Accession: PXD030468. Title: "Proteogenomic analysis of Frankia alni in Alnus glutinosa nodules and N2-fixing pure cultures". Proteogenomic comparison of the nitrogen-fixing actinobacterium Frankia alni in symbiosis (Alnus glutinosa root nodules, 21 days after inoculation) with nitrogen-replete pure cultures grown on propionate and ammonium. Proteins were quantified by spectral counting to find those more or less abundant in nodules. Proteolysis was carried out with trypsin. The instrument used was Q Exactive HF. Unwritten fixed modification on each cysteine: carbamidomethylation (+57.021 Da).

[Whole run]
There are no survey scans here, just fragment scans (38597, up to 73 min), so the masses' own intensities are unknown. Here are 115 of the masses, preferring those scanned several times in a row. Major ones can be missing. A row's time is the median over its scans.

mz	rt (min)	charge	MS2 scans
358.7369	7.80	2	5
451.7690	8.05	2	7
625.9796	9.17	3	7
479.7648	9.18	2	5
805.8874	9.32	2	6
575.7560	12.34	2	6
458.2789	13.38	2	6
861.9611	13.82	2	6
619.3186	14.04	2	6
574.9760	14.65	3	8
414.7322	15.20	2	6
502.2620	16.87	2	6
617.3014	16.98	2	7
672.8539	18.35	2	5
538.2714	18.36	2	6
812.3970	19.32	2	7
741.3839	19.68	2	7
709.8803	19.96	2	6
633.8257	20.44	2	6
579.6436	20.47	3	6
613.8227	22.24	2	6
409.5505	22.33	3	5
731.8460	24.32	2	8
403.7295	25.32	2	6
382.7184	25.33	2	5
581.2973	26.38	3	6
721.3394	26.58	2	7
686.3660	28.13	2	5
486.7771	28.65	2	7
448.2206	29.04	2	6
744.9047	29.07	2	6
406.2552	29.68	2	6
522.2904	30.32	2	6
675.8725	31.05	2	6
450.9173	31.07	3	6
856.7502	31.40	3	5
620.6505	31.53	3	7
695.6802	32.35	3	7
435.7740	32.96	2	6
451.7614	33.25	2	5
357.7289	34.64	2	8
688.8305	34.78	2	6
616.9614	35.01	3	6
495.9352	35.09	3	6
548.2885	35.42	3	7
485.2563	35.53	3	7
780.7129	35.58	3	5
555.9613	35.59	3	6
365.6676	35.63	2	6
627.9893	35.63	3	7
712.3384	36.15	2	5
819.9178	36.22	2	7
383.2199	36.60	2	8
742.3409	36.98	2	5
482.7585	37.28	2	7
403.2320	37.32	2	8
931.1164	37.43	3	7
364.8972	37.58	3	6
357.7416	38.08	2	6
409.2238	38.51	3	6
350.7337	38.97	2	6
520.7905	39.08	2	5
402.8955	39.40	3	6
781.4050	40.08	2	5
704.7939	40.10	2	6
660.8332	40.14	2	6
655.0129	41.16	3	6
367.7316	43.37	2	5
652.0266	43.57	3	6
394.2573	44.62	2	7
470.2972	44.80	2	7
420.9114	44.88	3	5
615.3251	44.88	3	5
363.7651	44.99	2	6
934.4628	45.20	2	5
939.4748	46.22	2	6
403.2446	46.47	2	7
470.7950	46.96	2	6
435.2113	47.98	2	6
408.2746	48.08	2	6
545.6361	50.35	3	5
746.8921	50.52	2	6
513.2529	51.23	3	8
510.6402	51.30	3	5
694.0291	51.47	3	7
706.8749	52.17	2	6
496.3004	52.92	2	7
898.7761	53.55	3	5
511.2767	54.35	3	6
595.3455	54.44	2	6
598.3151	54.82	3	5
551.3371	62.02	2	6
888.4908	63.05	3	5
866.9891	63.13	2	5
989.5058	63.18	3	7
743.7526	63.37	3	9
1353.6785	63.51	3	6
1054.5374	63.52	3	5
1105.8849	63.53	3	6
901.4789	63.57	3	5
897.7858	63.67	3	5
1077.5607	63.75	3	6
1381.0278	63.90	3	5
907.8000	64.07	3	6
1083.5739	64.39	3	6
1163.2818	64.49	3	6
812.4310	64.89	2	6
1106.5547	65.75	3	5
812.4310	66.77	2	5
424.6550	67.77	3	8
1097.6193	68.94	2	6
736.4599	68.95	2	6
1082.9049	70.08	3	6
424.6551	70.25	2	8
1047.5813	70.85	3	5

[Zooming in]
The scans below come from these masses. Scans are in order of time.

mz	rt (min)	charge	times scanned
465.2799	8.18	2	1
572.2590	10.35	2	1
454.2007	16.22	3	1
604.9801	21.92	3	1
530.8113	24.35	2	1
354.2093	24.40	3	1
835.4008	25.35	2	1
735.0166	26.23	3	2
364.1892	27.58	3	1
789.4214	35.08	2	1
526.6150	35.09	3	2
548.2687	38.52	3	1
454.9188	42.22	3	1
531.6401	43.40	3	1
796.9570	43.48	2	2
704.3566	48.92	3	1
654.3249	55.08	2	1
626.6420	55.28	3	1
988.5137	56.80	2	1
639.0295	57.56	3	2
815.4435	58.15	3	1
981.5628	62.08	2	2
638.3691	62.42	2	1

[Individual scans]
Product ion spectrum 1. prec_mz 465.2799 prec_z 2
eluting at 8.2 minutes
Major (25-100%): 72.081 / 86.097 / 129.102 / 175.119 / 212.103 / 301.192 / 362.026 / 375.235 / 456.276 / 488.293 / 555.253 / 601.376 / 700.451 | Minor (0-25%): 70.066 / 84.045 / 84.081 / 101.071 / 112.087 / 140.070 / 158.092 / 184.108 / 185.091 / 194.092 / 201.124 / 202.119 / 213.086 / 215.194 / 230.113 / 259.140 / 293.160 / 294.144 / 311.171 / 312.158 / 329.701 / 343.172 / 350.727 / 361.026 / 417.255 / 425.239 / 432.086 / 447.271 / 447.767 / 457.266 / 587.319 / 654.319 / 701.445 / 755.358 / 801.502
Explained peaks: 175.119 y1 | 417.255 y3 | 488.293 y4 | 601.376 y5 | 301.192 y5^2+ | 700.451 y6 | 350.727 y6^2+ | 801.502 y7 | 230.113 b2 | 158.092 y1-NH3 | 212.103 b2-H2O | 213.086 b2-NH3 | 311.171 b3-H2O | 312.158 b3-NH3 | 425.239 b4-NH3 | 101.071 a1 | 202.119 a2 | 456.276 p-H2O^2+ | 201.124 int(TV) | 72.081 immonium V | 84.045 immonium Q-NH3 | 84.081 immonium K-NH3 | 86.097 immonium L/I | 112.087 immonium R-NH3
Rank 1: QTVLANKR
Assignment confidence: firm
Probably co-isolated: RGEPDVTR [z=2] - 343.172 b3 | 375.235 y3 | 555.253 b5 | 587.319 y5 | 654.319 b6

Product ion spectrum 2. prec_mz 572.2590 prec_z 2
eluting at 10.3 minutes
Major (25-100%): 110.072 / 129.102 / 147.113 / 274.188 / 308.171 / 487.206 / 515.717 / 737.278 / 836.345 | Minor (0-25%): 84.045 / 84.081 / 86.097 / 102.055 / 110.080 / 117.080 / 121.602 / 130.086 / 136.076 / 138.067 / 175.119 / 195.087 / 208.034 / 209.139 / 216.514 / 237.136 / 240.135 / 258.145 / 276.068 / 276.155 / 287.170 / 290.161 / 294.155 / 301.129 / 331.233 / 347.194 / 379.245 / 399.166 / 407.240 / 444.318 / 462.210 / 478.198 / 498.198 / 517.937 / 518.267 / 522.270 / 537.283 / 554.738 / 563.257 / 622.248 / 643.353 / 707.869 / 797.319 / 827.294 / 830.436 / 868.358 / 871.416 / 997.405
Explained peaks: 147.113 y1 | 276.155 y2 | 347.194 y3 | 622.248 y5 | 737.278 y6 | 836.345 y7 | 487.206 y8^2+ | 515.717 y9^2+ | 308.171 b3 | 407.240 b4 | 522.270 b5 | 797.319 b7 | 399.166 b7^2+ | 868.358 b8 | 997.405 b9 | 129.102 y1-H2O | 130.086 y1-NH3 | 258.145 y2-H2O | 478.198 y8-H2O^2+ | 290.161 b3-H2O | 379.245 a4 | 563.257 p-H2O^2+ | 195.087 int(GH) | 209.139 int(HV-CO) | 237.136 int(HV) | 294.155 int(GHV) | 84.045 immonium E-H2O | 84.081 immonium K-NH3 | 86.097 immonium L/I | 102.055 immonium E | 110.072 immonium H
Rank 1: LGHVDCDAEK
Assignment confidence: firm

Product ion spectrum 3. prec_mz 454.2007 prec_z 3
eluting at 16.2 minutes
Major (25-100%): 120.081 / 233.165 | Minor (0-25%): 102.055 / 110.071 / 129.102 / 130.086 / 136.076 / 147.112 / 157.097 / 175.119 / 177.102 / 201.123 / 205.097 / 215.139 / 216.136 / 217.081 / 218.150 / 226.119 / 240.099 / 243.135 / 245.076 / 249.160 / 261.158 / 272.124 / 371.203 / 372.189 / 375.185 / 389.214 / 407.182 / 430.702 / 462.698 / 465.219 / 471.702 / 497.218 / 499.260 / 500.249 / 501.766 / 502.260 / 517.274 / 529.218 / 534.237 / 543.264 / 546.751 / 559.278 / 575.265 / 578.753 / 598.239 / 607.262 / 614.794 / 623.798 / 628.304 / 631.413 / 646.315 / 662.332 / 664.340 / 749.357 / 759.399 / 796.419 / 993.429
Explained peaks: 175.119 y1 | 407.182 y6^2+ | 471.702 y7^2+ | 578.753 y9^2+ | 607.262 y10^2+ | 205.097 b2 | 529.218 b9^2+ | 662.332 y5-CH4SO | 749.357 y6-CH4SO | 375.185 y6-CH4SO^2+ | 462.698 y7-H2O^2+ | 993.429 y8-CH4SO | 546.751 y9-CH4SO^2+ | 575.265 y10-CH4SO^2+ | 177.102 a2 | 272.124 int(GVD) | 102.055 immonium E | 120.081 immonium F
Rank 1: FGVDESKM[Oxidation]M[Oxidation]ER
Assignment confidence: firm
Probably co-isolated: FLEQQNK [z=2] - 147.112 y1 | 261.158 b2 | 389.214 y3 | 517.274 y4 | 646.315 b5 | 759.399 y6

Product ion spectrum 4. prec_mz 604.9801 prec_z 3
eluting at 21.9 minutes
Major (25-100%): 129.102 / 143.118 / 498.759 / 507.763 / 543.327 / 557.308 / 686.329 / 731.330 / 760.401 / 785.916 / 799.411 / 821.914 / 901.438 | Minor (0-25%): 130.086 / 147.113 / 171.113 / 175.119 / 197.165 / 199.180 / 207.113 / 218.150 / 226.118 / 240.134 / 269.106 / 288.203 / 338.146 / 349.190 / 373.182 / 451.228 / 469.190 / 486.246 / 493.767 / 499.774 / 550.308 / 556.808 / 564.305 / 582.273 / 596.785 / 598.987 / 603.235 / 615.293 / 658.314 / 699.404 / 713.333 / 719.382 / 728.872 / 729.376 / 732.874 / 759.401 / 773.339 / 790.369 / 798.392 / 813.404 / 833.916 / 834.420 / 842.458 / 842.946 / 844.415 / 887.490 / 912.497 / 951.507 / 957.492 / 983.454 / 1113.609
Explained peaks: 147.113 y1 | 218.150 y2 | 349.190 y3 | 486.246 y4 | 615.293 y5 | 686.329 y6 | 799.411 y7 | 912.497 y8 | 821.914 y14^2+ | 171.113 b2 | 658.314 b6 | 773.339 b7 | 901.438 b8 | 451.228 b8^2+ | 507.763 b9^2+ | 564.305 b10^2+ | 732.874 b13^2+ | 798.392 b14^2+ | 833.916 b15^2+ | 129.102 y1-H2O | 130.086 y1-NH3 | 813.404 y14-NH3^2+ | 240.134 b3-H2O | 498.759 b9-H2O^2+ | 143.118 a2 | 269.106 int(HM) | 338.146 int(AEH) | 373.182 int(SER) | 834.420 b15^2+ isotope
Rank 1: AVSERDDKLLAEHMAK
Assignment confidence: firm
Probably co-isolated: KLIGATDPQKSEPGTIR [z=3] - 175.119 y1 | 288.203 y2 | 543.327 y5 | 699.404 b7 | 759.401 y7 | 887.490 y8

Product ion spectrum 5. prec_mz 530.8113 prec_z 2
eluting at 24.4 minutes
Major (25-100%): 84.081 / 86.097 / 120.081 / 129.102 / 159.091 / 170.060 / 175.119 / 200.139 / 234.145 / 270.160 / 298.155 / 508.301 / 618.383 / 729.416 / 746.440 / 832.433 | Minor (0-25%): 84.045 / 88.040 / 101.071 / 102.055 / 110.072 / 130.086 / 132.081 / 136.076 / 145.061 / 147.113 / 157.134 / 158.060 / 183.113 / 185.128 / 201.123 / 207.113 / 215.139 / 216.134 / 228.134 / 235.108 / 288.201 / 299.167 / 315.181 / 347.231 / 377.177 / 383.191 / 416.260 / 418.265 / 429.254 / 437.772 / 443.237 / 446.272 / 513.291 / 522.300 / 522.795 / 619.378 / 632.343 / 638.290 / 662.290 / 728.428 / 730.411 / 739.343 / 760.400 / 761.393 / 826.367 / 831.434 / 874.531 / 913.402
Explained peaks: 147.113 y1 | 234.145 y2 | 347.231 y3 | 418.265 y4 | 618.383 y6 | 746.440 y7 | 874.531 y8 | 437.772 y8^2+ | 315.181 b2 | 443.237 b3 | 129.102 y1-H2O | 130.086 y1-NH3 | 216.134 y2-H2O | 201.123 y4-NH3^2+ | 728.428 y7-H2O | 729.416 y7-NH3 | 429.254 y8-NH3^2+ | 298.155 b2-NH3 | 522.300 p-NH3^2+ | 157.134 int(IA-CO) | 185.128 int(IA) | 84.045 immonium Q-NH3 | 84.081 immonium K-NH3 | 86.097 immonium L/I | 101.071 immonium Q | 159.091 immonium W
Rank 1: WKQSIALSK
Assignment confidence: firm

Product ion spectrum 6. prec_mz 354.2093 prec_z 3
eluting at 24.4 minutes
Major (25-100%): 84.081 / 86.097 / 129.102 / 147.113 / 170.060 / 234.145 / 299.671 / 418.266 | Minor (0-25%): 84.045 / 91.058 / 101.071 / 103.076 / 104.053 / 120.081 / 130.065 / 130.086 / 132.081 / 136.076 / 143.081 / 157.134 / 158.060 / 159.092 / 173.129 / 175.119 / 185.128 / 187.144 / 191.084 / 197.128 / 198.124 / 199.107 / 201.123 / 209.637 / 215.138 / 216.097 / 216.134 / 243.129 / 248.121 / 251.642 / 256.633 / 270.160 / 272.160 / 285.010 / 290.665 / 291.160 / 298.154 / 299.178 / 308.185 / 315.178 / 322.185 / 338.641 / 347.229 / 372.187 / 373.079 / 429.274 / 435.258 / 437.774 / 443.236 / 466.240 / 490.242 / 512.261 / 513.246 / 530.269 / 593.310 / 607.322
The same neutral mass as scan 5, at another charge and at about the same time. Shared peaks include scan 5's b2, b3, y1, y2, y3, y4 and y8^2+.
Explained peaks: 147.113 y1 | 234.145 y2 | 347.229 y3 | 418.266 y4 | 209.637 y4^2+ | 437.774 y8^2+ | 315.178 b2 | 443.236 b3 | 530.269 b4 | 322.185 b5^2+ | 129.102 y1-H2O | 130.086 y1-NH3 | 216.134 y2-H2O | 201.123 y4-NH3^2+ | 298.154 b2-NH3 | 512.261 b4-H2O | 513.246 b4-NH3 | 256.633 b4-H2O^2+ | 157.134 int(IA-CO) | 185.128 int(IA) | 216.097 int(QS) | 272.160 int(SIA) | 84.045 immonium Q-NH3 | 84.081 immonium K-NH3 | 86.097 immonium L/I | 101.071 immonium Q | 159.092 immonium W
Rank 1: WKQSIALSK
Assignment confidence: firm

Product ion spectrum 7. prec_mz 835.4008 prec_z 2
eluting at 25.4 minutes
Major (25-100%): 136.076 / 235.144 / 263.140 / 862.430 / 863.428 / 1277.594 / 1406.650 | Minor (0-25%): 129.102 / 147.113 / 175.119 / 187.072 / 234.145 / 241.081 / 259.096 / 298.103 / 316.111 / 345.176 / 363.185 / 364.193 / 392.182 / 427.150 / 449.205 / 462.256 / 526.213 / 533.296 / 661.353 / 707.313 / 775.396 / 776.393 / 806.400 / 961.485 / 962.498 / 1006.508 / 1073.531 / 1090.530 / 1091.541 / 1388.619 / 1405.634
Explained peaks: nothing assigned
Rank 1: unknown

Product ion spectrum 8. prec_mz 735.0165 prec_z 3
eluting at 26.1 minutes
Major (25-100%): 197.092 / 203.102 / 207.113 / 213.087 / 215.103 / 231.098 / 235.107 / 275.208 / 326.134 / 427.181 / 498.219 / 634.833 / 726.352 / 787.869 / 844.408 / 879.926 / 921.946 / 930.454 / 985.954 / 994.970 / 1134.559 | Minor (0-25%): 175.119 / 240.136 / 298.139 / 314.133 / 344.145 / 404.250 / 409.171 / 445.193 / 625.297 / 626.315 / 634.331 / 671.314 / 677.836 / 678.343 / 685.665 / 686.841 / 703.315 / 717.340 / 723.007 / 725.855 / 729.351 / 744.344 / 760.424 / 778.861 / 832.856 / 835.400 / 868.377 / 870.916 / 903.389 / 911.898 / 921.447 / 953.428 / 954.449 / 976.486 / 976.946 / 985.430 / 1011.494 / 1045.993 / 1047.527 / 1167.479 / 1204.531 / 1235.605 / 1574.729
Explained peaks: nothing assigned
Rank 1: unidentified

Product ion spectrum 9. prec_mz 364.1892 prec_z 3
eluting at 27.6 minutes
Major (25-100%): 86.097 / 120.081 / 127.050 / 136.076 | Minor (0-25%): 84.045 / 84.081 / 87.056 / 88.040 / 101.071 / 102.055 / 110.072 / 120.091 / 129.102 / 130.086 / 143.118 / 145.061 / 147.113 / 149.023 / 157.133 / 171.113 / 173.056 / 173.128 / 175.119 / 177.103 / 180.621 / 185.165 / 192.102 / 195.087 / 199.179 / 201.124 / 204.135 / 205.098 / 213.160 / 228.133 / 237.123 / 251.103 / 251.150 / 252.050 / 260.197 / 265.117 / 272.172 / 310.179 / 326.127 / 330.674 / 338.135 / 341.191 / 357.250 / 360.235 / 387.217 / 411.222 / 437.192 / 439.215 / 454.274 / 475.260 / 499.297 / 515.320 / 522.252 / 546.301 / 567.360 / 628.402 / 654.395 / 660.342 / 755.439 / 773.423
Explained peaks: 147.113 y1 | 204.135 y2 | 341.191 y3 | 454.274 y4 | 567.360 y5 | 654.395 y6 | 755.439 y7 | 173.056 b2 | 129.102 y1-H2O | 130.086 y1-NH3 | 145.061 a2 | 84.081 immonium K-NH3 | 86.097 immonium L/I | 88.040 immonium D | 110.072 immonium H | 136.076 immonium Y
Rank 1: GDYTSIIHGK
Assignment confidence: firm

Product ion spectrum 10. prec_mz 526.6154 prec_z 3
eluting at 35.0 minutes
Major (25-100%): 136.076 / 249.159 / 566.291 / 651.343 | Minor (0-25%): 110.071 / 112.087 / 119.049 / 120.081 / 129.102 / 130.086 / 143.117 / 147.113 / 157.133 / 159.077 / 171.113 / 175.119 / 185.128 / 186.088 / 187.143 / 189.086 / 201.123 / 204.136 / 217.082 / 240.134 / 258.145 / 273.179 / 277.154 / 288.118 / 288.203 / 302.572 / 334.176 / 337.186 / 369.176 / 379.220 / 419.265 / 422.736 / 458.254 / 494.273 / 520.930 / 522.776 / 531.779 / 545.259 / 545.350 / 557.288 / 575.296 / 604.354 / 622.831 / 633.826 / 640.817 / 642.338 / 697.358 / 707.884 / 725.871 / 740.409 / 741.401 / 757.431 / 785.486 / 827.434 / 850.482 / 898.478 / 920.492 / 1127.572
Explained peaks: 175.119 y1 | 545.350 y4 | 273.179 y4^2+ | 757.431 y6 | 379.220 y6^2+ | 422.736 y7^2+ | 458.254 y8^2+ | 522.776 y9^2+ | 566.291 y10^2+ | 622.831 y11^2+ | 651.343 y12^2+ | 707.884 y13^2+ | 277.154 b2 | 334.176 b3 | 740.409 y6-NH3 | 827.434 y7-NH3 | 898.478 y8-NH3 | 557.288 y10-H2O^2+ | 642.338 y12-H2O^2+ | 249.159 a2 | 143.117 int(IG-CO) | 159.077 int(AS) | 171.113 int(IG) | 189.086 int(SE-CO) | 201.123 int(LS) | 217.082 int(SE) | 240.134 int(GLS-H2O) | 258.145 int(GLS) | 288.118 int(SEA) | 112.087 immonium R-NH3 | 136.076 immonium Y
Rank 1: YIGLSEASPDTIRR
Assignment confidence: firm

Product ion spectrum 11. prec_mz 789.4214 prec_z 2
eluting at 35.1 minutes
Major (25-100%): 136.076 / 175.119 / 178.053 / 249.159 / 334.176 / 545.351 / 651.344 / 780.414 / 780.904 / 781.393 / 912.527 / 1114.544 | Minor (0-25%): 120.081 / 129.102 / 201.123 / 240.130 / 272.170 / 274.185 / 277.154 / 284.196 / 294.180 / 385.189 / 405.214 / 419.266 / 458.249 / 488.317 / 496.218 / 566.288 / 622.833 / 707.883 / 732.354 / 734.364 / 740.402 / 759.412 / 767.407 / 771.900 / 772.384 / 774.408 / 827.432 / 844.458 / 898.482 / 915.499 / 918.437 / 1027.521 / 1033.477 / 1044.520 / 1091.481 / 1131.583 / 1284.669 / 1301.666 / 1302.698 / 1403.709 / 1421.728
Same neutral mass as scan 10, at another charge and at about the same time. Shared peaks include scan 10's b3, y1, y4, y8^2+, y10^2+, y11^2+, y12^2+ and y13^2+.
Explained peaks: 175.119 y1 | 545.351 y4 | 844.458 y7 | 915.499 y8 | 458.249 y8^2+ | 1131.583 y10 | 566.288 y10^2+ | 622.833 y11^2+ | 1301.666 y12 | 651.344 y12^2+ | 707.883 y13^2+ | 277.154 b2 | 334.176 b3 | 734.364 b7 | 1033.477 b10 | 1403.709 b13 | 740.402 y6-NH3 | 827.432 y7-NH3 | 898.482 y8-NH3 | 1027.521 y9-NH3 | 1114.544 y10-NH3 | 1284.669 y12-NH3 | 249.159 a2 | 780.414 p-H2O^2+ | 780.904 p-NH3^2+ | 201.123 int(LS) | 284.196 int(IGL) | 136.076 immonium Y
Rank 1: YIGLSEASPDTIRR
Assignment confidence: firm

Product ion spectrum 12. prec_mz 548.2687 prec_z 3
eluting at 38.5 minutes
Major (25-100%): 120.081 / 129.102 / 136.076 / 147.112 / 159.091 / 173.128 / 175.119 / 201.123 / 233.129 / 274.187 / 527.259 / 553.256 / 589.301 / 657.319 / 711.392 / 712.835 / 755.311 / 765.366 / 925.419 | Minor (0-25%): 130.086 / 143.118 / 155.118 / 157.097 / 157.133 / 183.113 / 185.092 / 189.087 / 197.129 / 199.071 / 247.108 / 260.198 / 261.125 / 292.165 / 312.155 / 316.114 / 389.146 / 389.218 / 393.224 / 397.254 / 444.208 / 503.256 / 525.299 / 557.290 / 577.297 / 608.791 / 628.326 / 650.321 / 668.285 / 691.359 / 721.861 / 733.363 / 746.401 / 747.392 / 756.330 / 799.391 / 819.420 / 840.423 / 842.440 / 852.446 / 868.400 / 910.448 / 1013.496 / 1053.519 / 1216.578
Explained peaks: 175.119 y1 | 393.224 y3 | 553.256 y4 | 668.285 y5 | 755.311 y6 | 868.400 y7 | 925.419 y8 | 1053.519 y9 | 527.259 y9^2+ | 1216.578 y10 | 608.791 y10^2+ | 657.319 y11^2+ | 201.123 b2 | 712.835 y12-H2O^2+ | 183.113 b2-H2O | 312.155 b3-H2O | 173.128 a2 | 233.129 int(PY-CO) | 261.125 int(PY) | 292.165 int(YK) | 389.218 int(PYK) | 120.081 immonium F | 136.076 immonium Y
Rank 1: LSEPYKGISDCFAR
Assignment confidence: firm

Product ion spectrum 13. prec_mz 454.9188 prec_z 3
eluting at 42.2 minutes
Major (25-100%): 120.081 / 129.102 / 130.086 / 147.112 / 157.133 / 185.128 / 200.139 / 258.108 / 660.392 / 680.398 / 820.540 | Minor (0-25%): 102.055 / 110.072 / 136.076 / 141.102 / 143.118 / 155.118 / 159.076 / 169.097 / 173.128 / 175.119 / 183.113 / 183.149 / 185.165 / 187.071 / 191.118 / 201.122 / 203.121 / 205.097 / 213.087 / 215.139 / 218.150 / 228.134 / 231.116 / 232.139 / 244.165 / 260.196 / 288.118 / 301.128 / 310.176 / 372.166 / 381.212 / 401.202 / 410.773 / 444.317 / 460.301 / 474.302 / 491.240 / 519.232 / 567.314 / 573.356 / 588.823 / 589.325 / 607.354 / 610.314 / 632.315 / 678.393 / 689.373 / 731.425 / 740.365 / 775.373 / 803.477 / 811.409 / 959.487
Explained peaks: 147.112 y1 | 260.196 y2 | 444.317 y4 | 573.356 y5 | 660.392 y6 | 731.425 y7 | 301.128 b2 | 372.166 b3 | 519.232 b4 | 632.315 b5 | 129.102 y1-H2O | 130.086 y1-NH3 | 491.240 a4 | 288.118 int(ASE) | 401.202 int(LASE) | 102.055 immonium E | 110.072 immonium H | 120.081 immonium F | 136.076 immonium Y
Rank 1: YHAFLASEAIIK
Assignment confidence: firm

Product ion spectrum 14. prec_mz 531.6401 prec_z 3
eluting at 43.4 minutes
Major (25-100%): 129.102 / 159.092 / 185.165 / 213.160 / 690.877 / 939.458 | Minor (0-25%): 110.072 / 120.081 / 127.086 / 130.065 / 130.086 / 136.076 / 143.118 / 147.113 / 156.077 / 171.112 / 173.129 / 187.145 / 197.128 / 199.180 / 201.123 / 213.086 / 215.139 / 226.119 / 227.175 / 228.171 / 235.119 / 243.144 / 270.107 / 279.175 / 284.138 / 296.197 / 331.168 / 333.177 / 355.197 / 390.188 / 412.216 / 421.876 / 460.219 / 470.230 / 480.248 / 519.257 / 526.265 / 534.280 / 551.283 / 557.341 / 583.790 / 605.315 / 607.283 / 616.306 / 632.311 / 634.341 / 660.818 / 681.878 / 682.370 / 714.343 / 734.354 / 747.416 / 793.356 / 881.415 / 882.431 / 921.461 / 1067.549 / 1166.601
Explained peaks: nothing assigned
Rank 1: not identified

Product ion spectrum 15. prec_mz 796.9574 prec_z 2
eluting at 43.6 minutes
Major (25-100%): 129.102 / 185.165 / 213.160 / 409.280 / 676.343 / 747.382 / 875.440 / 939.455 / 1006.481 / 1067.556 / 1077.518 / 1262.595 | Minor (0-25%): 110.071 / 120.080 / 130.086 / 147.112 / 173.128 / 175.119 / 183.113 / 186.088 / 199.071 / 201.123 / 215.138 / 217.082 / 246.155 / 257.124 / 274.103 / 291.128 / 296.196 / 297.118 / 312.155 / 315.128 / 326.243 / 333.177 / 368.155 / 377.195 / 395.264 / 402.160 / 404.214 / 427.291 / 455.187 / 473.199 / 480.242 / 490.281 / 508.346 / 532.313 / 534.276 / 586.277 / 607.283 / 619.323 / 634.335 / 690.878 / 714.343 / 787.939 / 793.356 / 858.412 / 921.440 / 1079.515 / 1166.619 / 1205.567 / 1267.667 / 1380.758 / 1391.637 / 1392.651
Explained peaks: nothing assigned
Rank 1: no confident match

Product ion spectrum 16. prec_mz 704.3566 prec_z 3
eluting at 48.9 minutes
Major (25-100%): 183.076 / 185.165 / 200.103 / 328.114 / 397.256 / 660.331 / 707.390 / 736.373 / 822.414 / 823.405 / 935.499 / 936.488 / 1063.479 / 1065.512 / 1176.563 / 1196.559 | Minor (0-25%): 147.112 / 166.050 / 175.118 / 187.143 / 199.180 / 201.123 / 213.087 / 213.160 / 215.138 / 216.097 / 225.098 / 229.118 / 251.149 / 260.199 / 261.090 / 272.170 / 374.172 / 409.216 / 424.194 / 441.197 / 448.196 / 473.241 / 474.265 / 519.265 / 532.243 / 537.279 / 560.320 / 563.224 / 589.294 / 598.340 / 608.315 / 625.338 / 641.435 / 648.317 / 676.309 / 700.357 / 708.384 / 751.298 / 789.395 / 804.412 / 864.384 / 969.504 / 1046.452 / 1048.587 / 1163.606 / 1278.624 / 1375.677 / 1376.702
Explained peaks: 147.112 y1 | 260.199 y2 | 397.256 y3 | 560.320 y4 | 707.390 y5 | 822.414 y6 | 935.499 y7 | 1048.587 y8 | 1163.606 y9 | 1278.624 y10 | 1375.677 y11 | 200.103 b2 | 537.279 b5 | 608.315 b6 | 736.373 b7 | 1063.479 b10 | 532.243 b10^2+ | 1176.563 b11 | 804.412 y6-H2O | 183.076 b2-NH3 | 519.265 b5-H2O | 1046.452 b10-NH3 | 201.123 int(IS) | 213.087 int(PD) | 225.098 int(SH) | 229.118 int(DL) | 251.149 int(HL) | 328.114 int(PDD) | 409.216 int(ISHA) | 424.194 int(SHAQ) | 441.197 int(PDDL) | 448.196 int(FYH) | 563.224 int(DFYH)
Rank 1: AQISHAQPDDLIDFYHLK
Assignment confidence: firm
Probably co-isolated: IVMELYADTTPR [z=2] - 175.118 y1 | 213.160 b2 | 272.170 y2 | 473.241 b4 | 474.265 y4 | 589.294 y5 | 660.331 y6 | 1196.559 y10

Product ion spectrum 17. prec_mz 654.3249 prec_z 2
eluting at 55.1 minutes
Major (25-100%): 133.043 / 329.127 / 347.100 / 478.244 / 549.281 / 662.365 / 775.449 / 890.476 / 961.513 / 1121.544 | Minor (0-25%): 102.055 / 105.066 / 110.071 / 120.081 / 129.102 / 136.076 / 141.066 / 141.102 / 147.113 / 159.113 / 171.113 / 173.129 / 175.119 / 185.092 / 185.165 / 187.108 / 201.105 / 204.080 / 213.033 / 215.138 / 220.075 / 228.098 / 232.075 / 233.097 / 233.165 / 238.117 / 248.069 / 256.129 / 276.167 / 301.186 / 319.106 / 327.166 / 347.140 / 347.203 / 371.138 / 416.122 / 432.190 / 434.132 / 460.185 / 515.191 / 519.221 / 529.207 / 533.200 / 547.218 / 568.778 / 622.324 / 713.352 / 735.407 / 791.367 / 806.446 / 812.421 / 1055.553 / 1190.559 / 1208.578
Explained peaks: 175.119 y1 | 276.167 y2 | 347.203 y3 | 478.244 y4 | 549.281 y5 | 662.365 y6 | 775.449 y7 | 890.476 y8 | 961.513 y9 | 1121.544 y10 | 1208.578 y11 | 187.108 b2 | 347.140 b3 | 533.200 b5 | 1190.559 y11-H2O | 329.127 b3-H2O | 515.191 b5-H2O | 159.113 a2 | 204.080 int(CA-CO) | 220.075 int(SC-CO) | 232.075 int(CA) | 248.069 int(SC) | 319.106 int(SCA) | 347.100 int(CAD) | 434.132 int(SCAD) | 460.185 int(CADI) | 133.043 immonium C(cam)
Rank 1: VSCADILAMATR
Assignment confidence: firm

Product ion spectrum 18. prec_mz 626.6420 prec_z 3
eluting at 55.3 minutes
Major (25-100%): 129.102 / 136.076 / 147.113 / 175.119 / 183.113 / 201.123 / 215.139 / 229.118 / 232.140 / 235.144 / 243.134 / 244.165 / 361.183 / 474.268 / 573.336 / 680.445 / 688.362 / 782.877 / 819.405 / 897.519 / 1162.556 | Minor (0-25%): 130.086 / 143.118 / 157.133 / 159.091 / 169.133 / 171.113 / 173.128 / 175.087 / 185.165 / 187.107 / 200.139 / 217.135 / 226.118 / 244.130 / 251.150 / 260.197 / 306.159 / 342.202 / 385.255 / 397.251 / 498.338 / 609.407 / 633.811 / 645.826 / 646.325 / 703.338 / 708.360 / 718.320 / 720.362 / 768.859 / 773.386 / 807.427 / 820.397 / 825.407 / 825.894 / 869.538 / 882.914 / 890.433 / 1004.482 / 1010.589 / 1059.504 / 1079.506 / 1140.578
Explained peaks: 175.119 y1 | 232.140 y2 | 361.183 y3 | 474.268 y4 | 819.405 y7 | 890.433 y8 | 1004.482 y9 | 1162.556 y11 | 645.826 y12^2+ | 703.338 y13^2+ | 768.859 y14^2+ | 825.407 y15^2+ | 882.914 y16^2+ | 229.118 b2 | 342.202 b3 | 773.386 b7 | 1059.504 b10 | 1140.578 b11-H2O | 201.123 a2 | 646.325 y12^2+ isotope
Rank 1: IDLMDKGTNAVDMLEGR
Assignment confidence: firm

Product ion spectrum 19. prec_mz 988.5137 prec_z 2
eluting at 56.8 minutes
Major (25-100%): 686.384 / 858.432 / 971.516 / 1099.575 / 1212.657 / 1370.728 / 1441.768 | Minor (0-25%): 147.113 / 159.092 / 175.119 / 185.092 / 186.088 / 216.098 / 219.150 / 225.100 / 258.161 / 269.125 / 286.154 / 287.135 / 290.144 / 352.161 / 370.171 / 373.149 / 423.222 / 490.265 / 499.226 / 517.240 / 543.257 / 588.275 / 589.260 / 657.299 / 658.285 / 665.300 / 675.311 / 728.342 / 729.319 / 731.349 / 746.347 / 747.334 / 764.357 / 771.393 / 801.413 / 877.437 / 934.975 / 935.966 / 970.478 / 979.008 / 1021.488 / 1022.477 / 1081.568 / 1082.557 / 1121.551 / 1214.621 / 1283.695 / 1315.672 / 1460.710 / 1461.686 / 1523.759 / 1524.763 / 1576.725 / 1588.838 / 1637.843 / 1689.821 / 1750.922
Explained peaks: 175.119 y1 | 290.144 y2 | 490.265 y4 | 686.384 y6 | 801.413 y7 | 858.432 y8 | 971.516 y9 | 1099.575 y10 | 1212.657 y11 | 1283.695 y12 | 1370.728 y13 | 1441.768 y14 | 1588.838 y15 | 186.088 b2 | 287.135 b3 | 764.357 b8 | 877.437 b9 | 1081.568 y10-H2O | 1082.557 y10-NH3 | 269.125 b3-H2O | 370.171 b4-H2O | 517.240 b5-H2O | 588.275 b6-H2O | 589.260 b6-NH3 | 675.311 b7-H2O | 746.347 b8-H2O | 747.334 b8-NH3 | 216.098 int(NT)
Rank 1: ANTTFASAIQIGDPVSIDR
Assignment confidence: good

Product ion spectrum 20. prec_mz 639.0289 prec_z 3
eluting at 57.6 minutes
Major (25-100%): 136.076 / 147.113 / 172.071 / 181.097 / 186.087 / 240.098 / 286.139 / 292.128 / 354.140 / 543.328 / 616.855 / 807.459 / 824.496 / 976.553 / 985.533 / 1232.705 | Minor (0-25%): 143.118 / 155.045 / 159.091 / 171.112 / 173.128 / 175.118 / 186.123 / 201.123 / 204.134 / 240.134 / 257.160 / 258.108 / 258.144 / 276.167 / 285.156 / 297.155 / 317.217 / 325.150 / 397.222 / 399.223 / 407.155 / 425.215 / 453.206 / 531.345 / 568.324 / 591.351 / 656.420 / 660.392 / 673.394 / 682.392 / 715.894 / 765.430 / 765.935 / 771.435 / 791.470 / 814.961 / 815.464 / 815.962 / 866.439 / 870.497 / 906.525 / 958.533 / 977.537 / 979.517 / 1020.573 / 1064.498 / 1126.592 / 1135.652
Explained peaks: 147.113 y1 | 682.392 y5 | 1135.652 y9 | 568.324 y9^2+ | 1232.705 y10 | 616.855 y10^2+ | 673.394 y11^2+ | 815.962 y14^2+ | 172.071 b2 | 285.156 b3 | 258.144 y2-NH3 | 155.045 b2-NH3 | 325.150 b4-NH3 | 257.160 a3 | 286.139 int(GID) | 399.223 int(LGID)
Rank 1: GNLGIDLPPEKVFLFQK
Assignment confidence: good

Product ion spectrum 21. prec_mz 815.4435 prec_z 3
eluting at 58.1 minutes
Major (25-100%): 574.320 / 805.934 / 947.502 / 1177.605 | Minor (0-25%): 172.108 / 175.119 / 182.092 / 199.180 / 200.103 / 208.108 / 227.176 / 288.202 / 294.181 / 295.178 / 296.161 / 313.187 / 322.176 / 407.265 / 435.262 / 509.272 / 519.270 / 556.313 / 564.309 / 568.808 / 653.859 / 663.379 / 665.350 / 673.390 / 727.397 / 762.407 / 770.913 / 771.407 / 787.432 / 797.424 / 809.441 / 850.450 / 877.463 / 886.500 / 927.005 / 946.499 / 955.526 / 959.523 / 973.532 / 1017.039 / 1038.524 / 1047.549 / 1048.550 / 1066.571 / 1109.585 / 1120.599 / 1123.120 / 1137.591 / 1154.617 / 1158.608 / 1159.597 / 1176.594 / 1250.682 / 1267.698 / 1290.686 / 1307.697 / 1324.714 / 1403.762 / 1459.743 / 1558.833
Explained peaks: 574.320 y6 | 673.390 y7 | 787.432 y8 | 886.500 y9 | 973.532 y10 | 1120.599 y11 | 959.523 y19^2+ | 1017.039 y20^2+ | 1066.571 y21^2+ | 1123.120 y22^2+ | 200.103 b2 | 313.187 b3 | 1154.617 b11 | 1267.698 b12 | 1324.714 b13 | 1558.833 b15 | 556.313 y6-H2O | 955.526 y10-H2O | 182.092 b2-H2O | 295.178 b3-H2O | 296.161 b3-NH3 | 509.272 b5-H2O | 1038.524 b10-NH3 | 519.270 b10-H2O^2+ | 1137.591 b11-NH3 | 568.808 b11-H2O^2+ | 1250.682 b12-NH3 | 1307.697 b13-NH3 | 653.859 b13-H2O^2+ | 727.397 b14-H2O^2+ | 770.913 b15-H2O^2+ | 771.407 b15-NH3^2+ | 877.463 b17-H2O^2+ | 927.005 b18-H2O^2+ | 172.108 a2 | 809.441 p-H2O^3+
Rank 1: QAIVDGLRDSVLGFSVNVPGTTAK
Assignment confidence: firm

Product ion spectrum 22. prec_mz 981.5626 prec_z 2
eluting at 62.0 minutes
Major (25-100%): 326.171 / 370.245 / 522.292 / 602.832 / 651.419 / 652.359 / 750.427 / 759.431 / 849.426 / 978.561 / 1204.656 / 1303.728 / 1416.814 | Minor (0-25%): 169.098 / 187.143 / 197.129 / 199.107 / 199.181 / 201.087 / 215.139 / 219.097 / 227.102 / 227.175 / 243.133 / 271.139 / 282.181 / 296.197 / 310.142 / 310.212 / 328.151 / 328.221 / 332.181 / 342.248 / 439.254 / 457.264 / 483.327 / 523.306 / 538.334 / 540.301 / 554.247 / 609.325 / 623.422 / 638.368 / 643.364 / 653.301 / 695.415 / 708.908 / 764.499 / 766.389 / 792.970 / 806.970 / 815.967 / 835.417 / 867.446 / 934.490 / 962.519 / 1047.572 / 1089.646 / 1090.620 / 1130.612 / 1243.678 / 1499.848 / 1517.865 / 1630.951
Explained peaks: nothing assigned
Rank 1: unknown

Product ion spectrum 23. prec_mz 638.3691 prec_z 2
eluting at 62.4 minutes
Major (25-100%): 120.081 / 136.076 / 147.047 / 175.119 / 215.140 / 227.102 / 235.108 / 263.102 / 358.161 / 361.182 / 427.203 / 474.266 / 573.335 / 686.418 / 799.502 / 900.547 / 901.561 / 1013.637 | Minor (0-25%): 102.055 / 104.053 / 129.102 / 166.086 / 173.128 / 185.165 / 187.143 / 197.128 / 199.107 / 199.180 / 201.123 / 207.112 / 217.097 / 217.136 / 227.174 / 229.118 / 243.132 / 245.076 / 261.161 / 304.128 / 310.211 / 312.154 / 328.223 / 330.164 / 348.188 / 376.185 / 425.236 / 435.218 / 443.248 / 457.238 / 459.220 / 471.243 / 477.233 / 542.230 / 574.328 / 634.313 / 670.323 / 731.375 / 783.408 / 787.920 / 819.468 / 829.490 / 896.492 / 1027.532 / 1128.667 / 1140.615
Explained peaks: nothing assigned
Rank 1: no peptide assigned

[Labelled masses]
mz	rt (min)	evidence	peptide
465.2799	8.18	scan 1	QTVLANKR
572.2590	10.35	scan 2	LGHVDCDAEK
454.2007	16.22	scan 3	FGVDESKM[Oxidation]M[Oxidation]ER
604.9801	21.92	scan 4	AVSERDDKLLAEHMAK
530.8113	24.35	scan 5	WKQSIALSK
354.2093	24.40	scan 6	WKQSIALSK
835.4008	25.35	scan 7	not assigned
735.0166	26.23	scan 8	not assigned
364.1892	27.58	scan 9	GDYTSIIHGK
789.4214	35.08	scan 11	YIGLSEASPDTIRR
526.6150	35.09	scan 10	YIGLSEASPDTIRR
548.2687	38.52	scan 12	LSEPYKGISDCFAR
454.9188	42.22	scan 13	YHAFLASEAIIK
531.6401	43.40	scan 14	not assigned
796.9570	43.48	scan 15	not assigned
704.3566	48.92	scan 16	AQISHAQPDDLIDFYHLK
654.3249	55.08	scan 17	VSCADILAMATR
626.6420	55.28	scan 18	IDLMDKGTNAVDMLEGR
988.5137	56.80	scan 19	ANTTFASAIQIGDPVSIDR
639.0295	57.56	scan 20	GNLGIDLPPEKVFLFQK
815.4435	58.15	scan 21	QAIVDGLRDSVLGFSVNVPGTTAK
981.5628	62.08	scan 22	not assigned
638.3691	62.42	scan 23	not assigned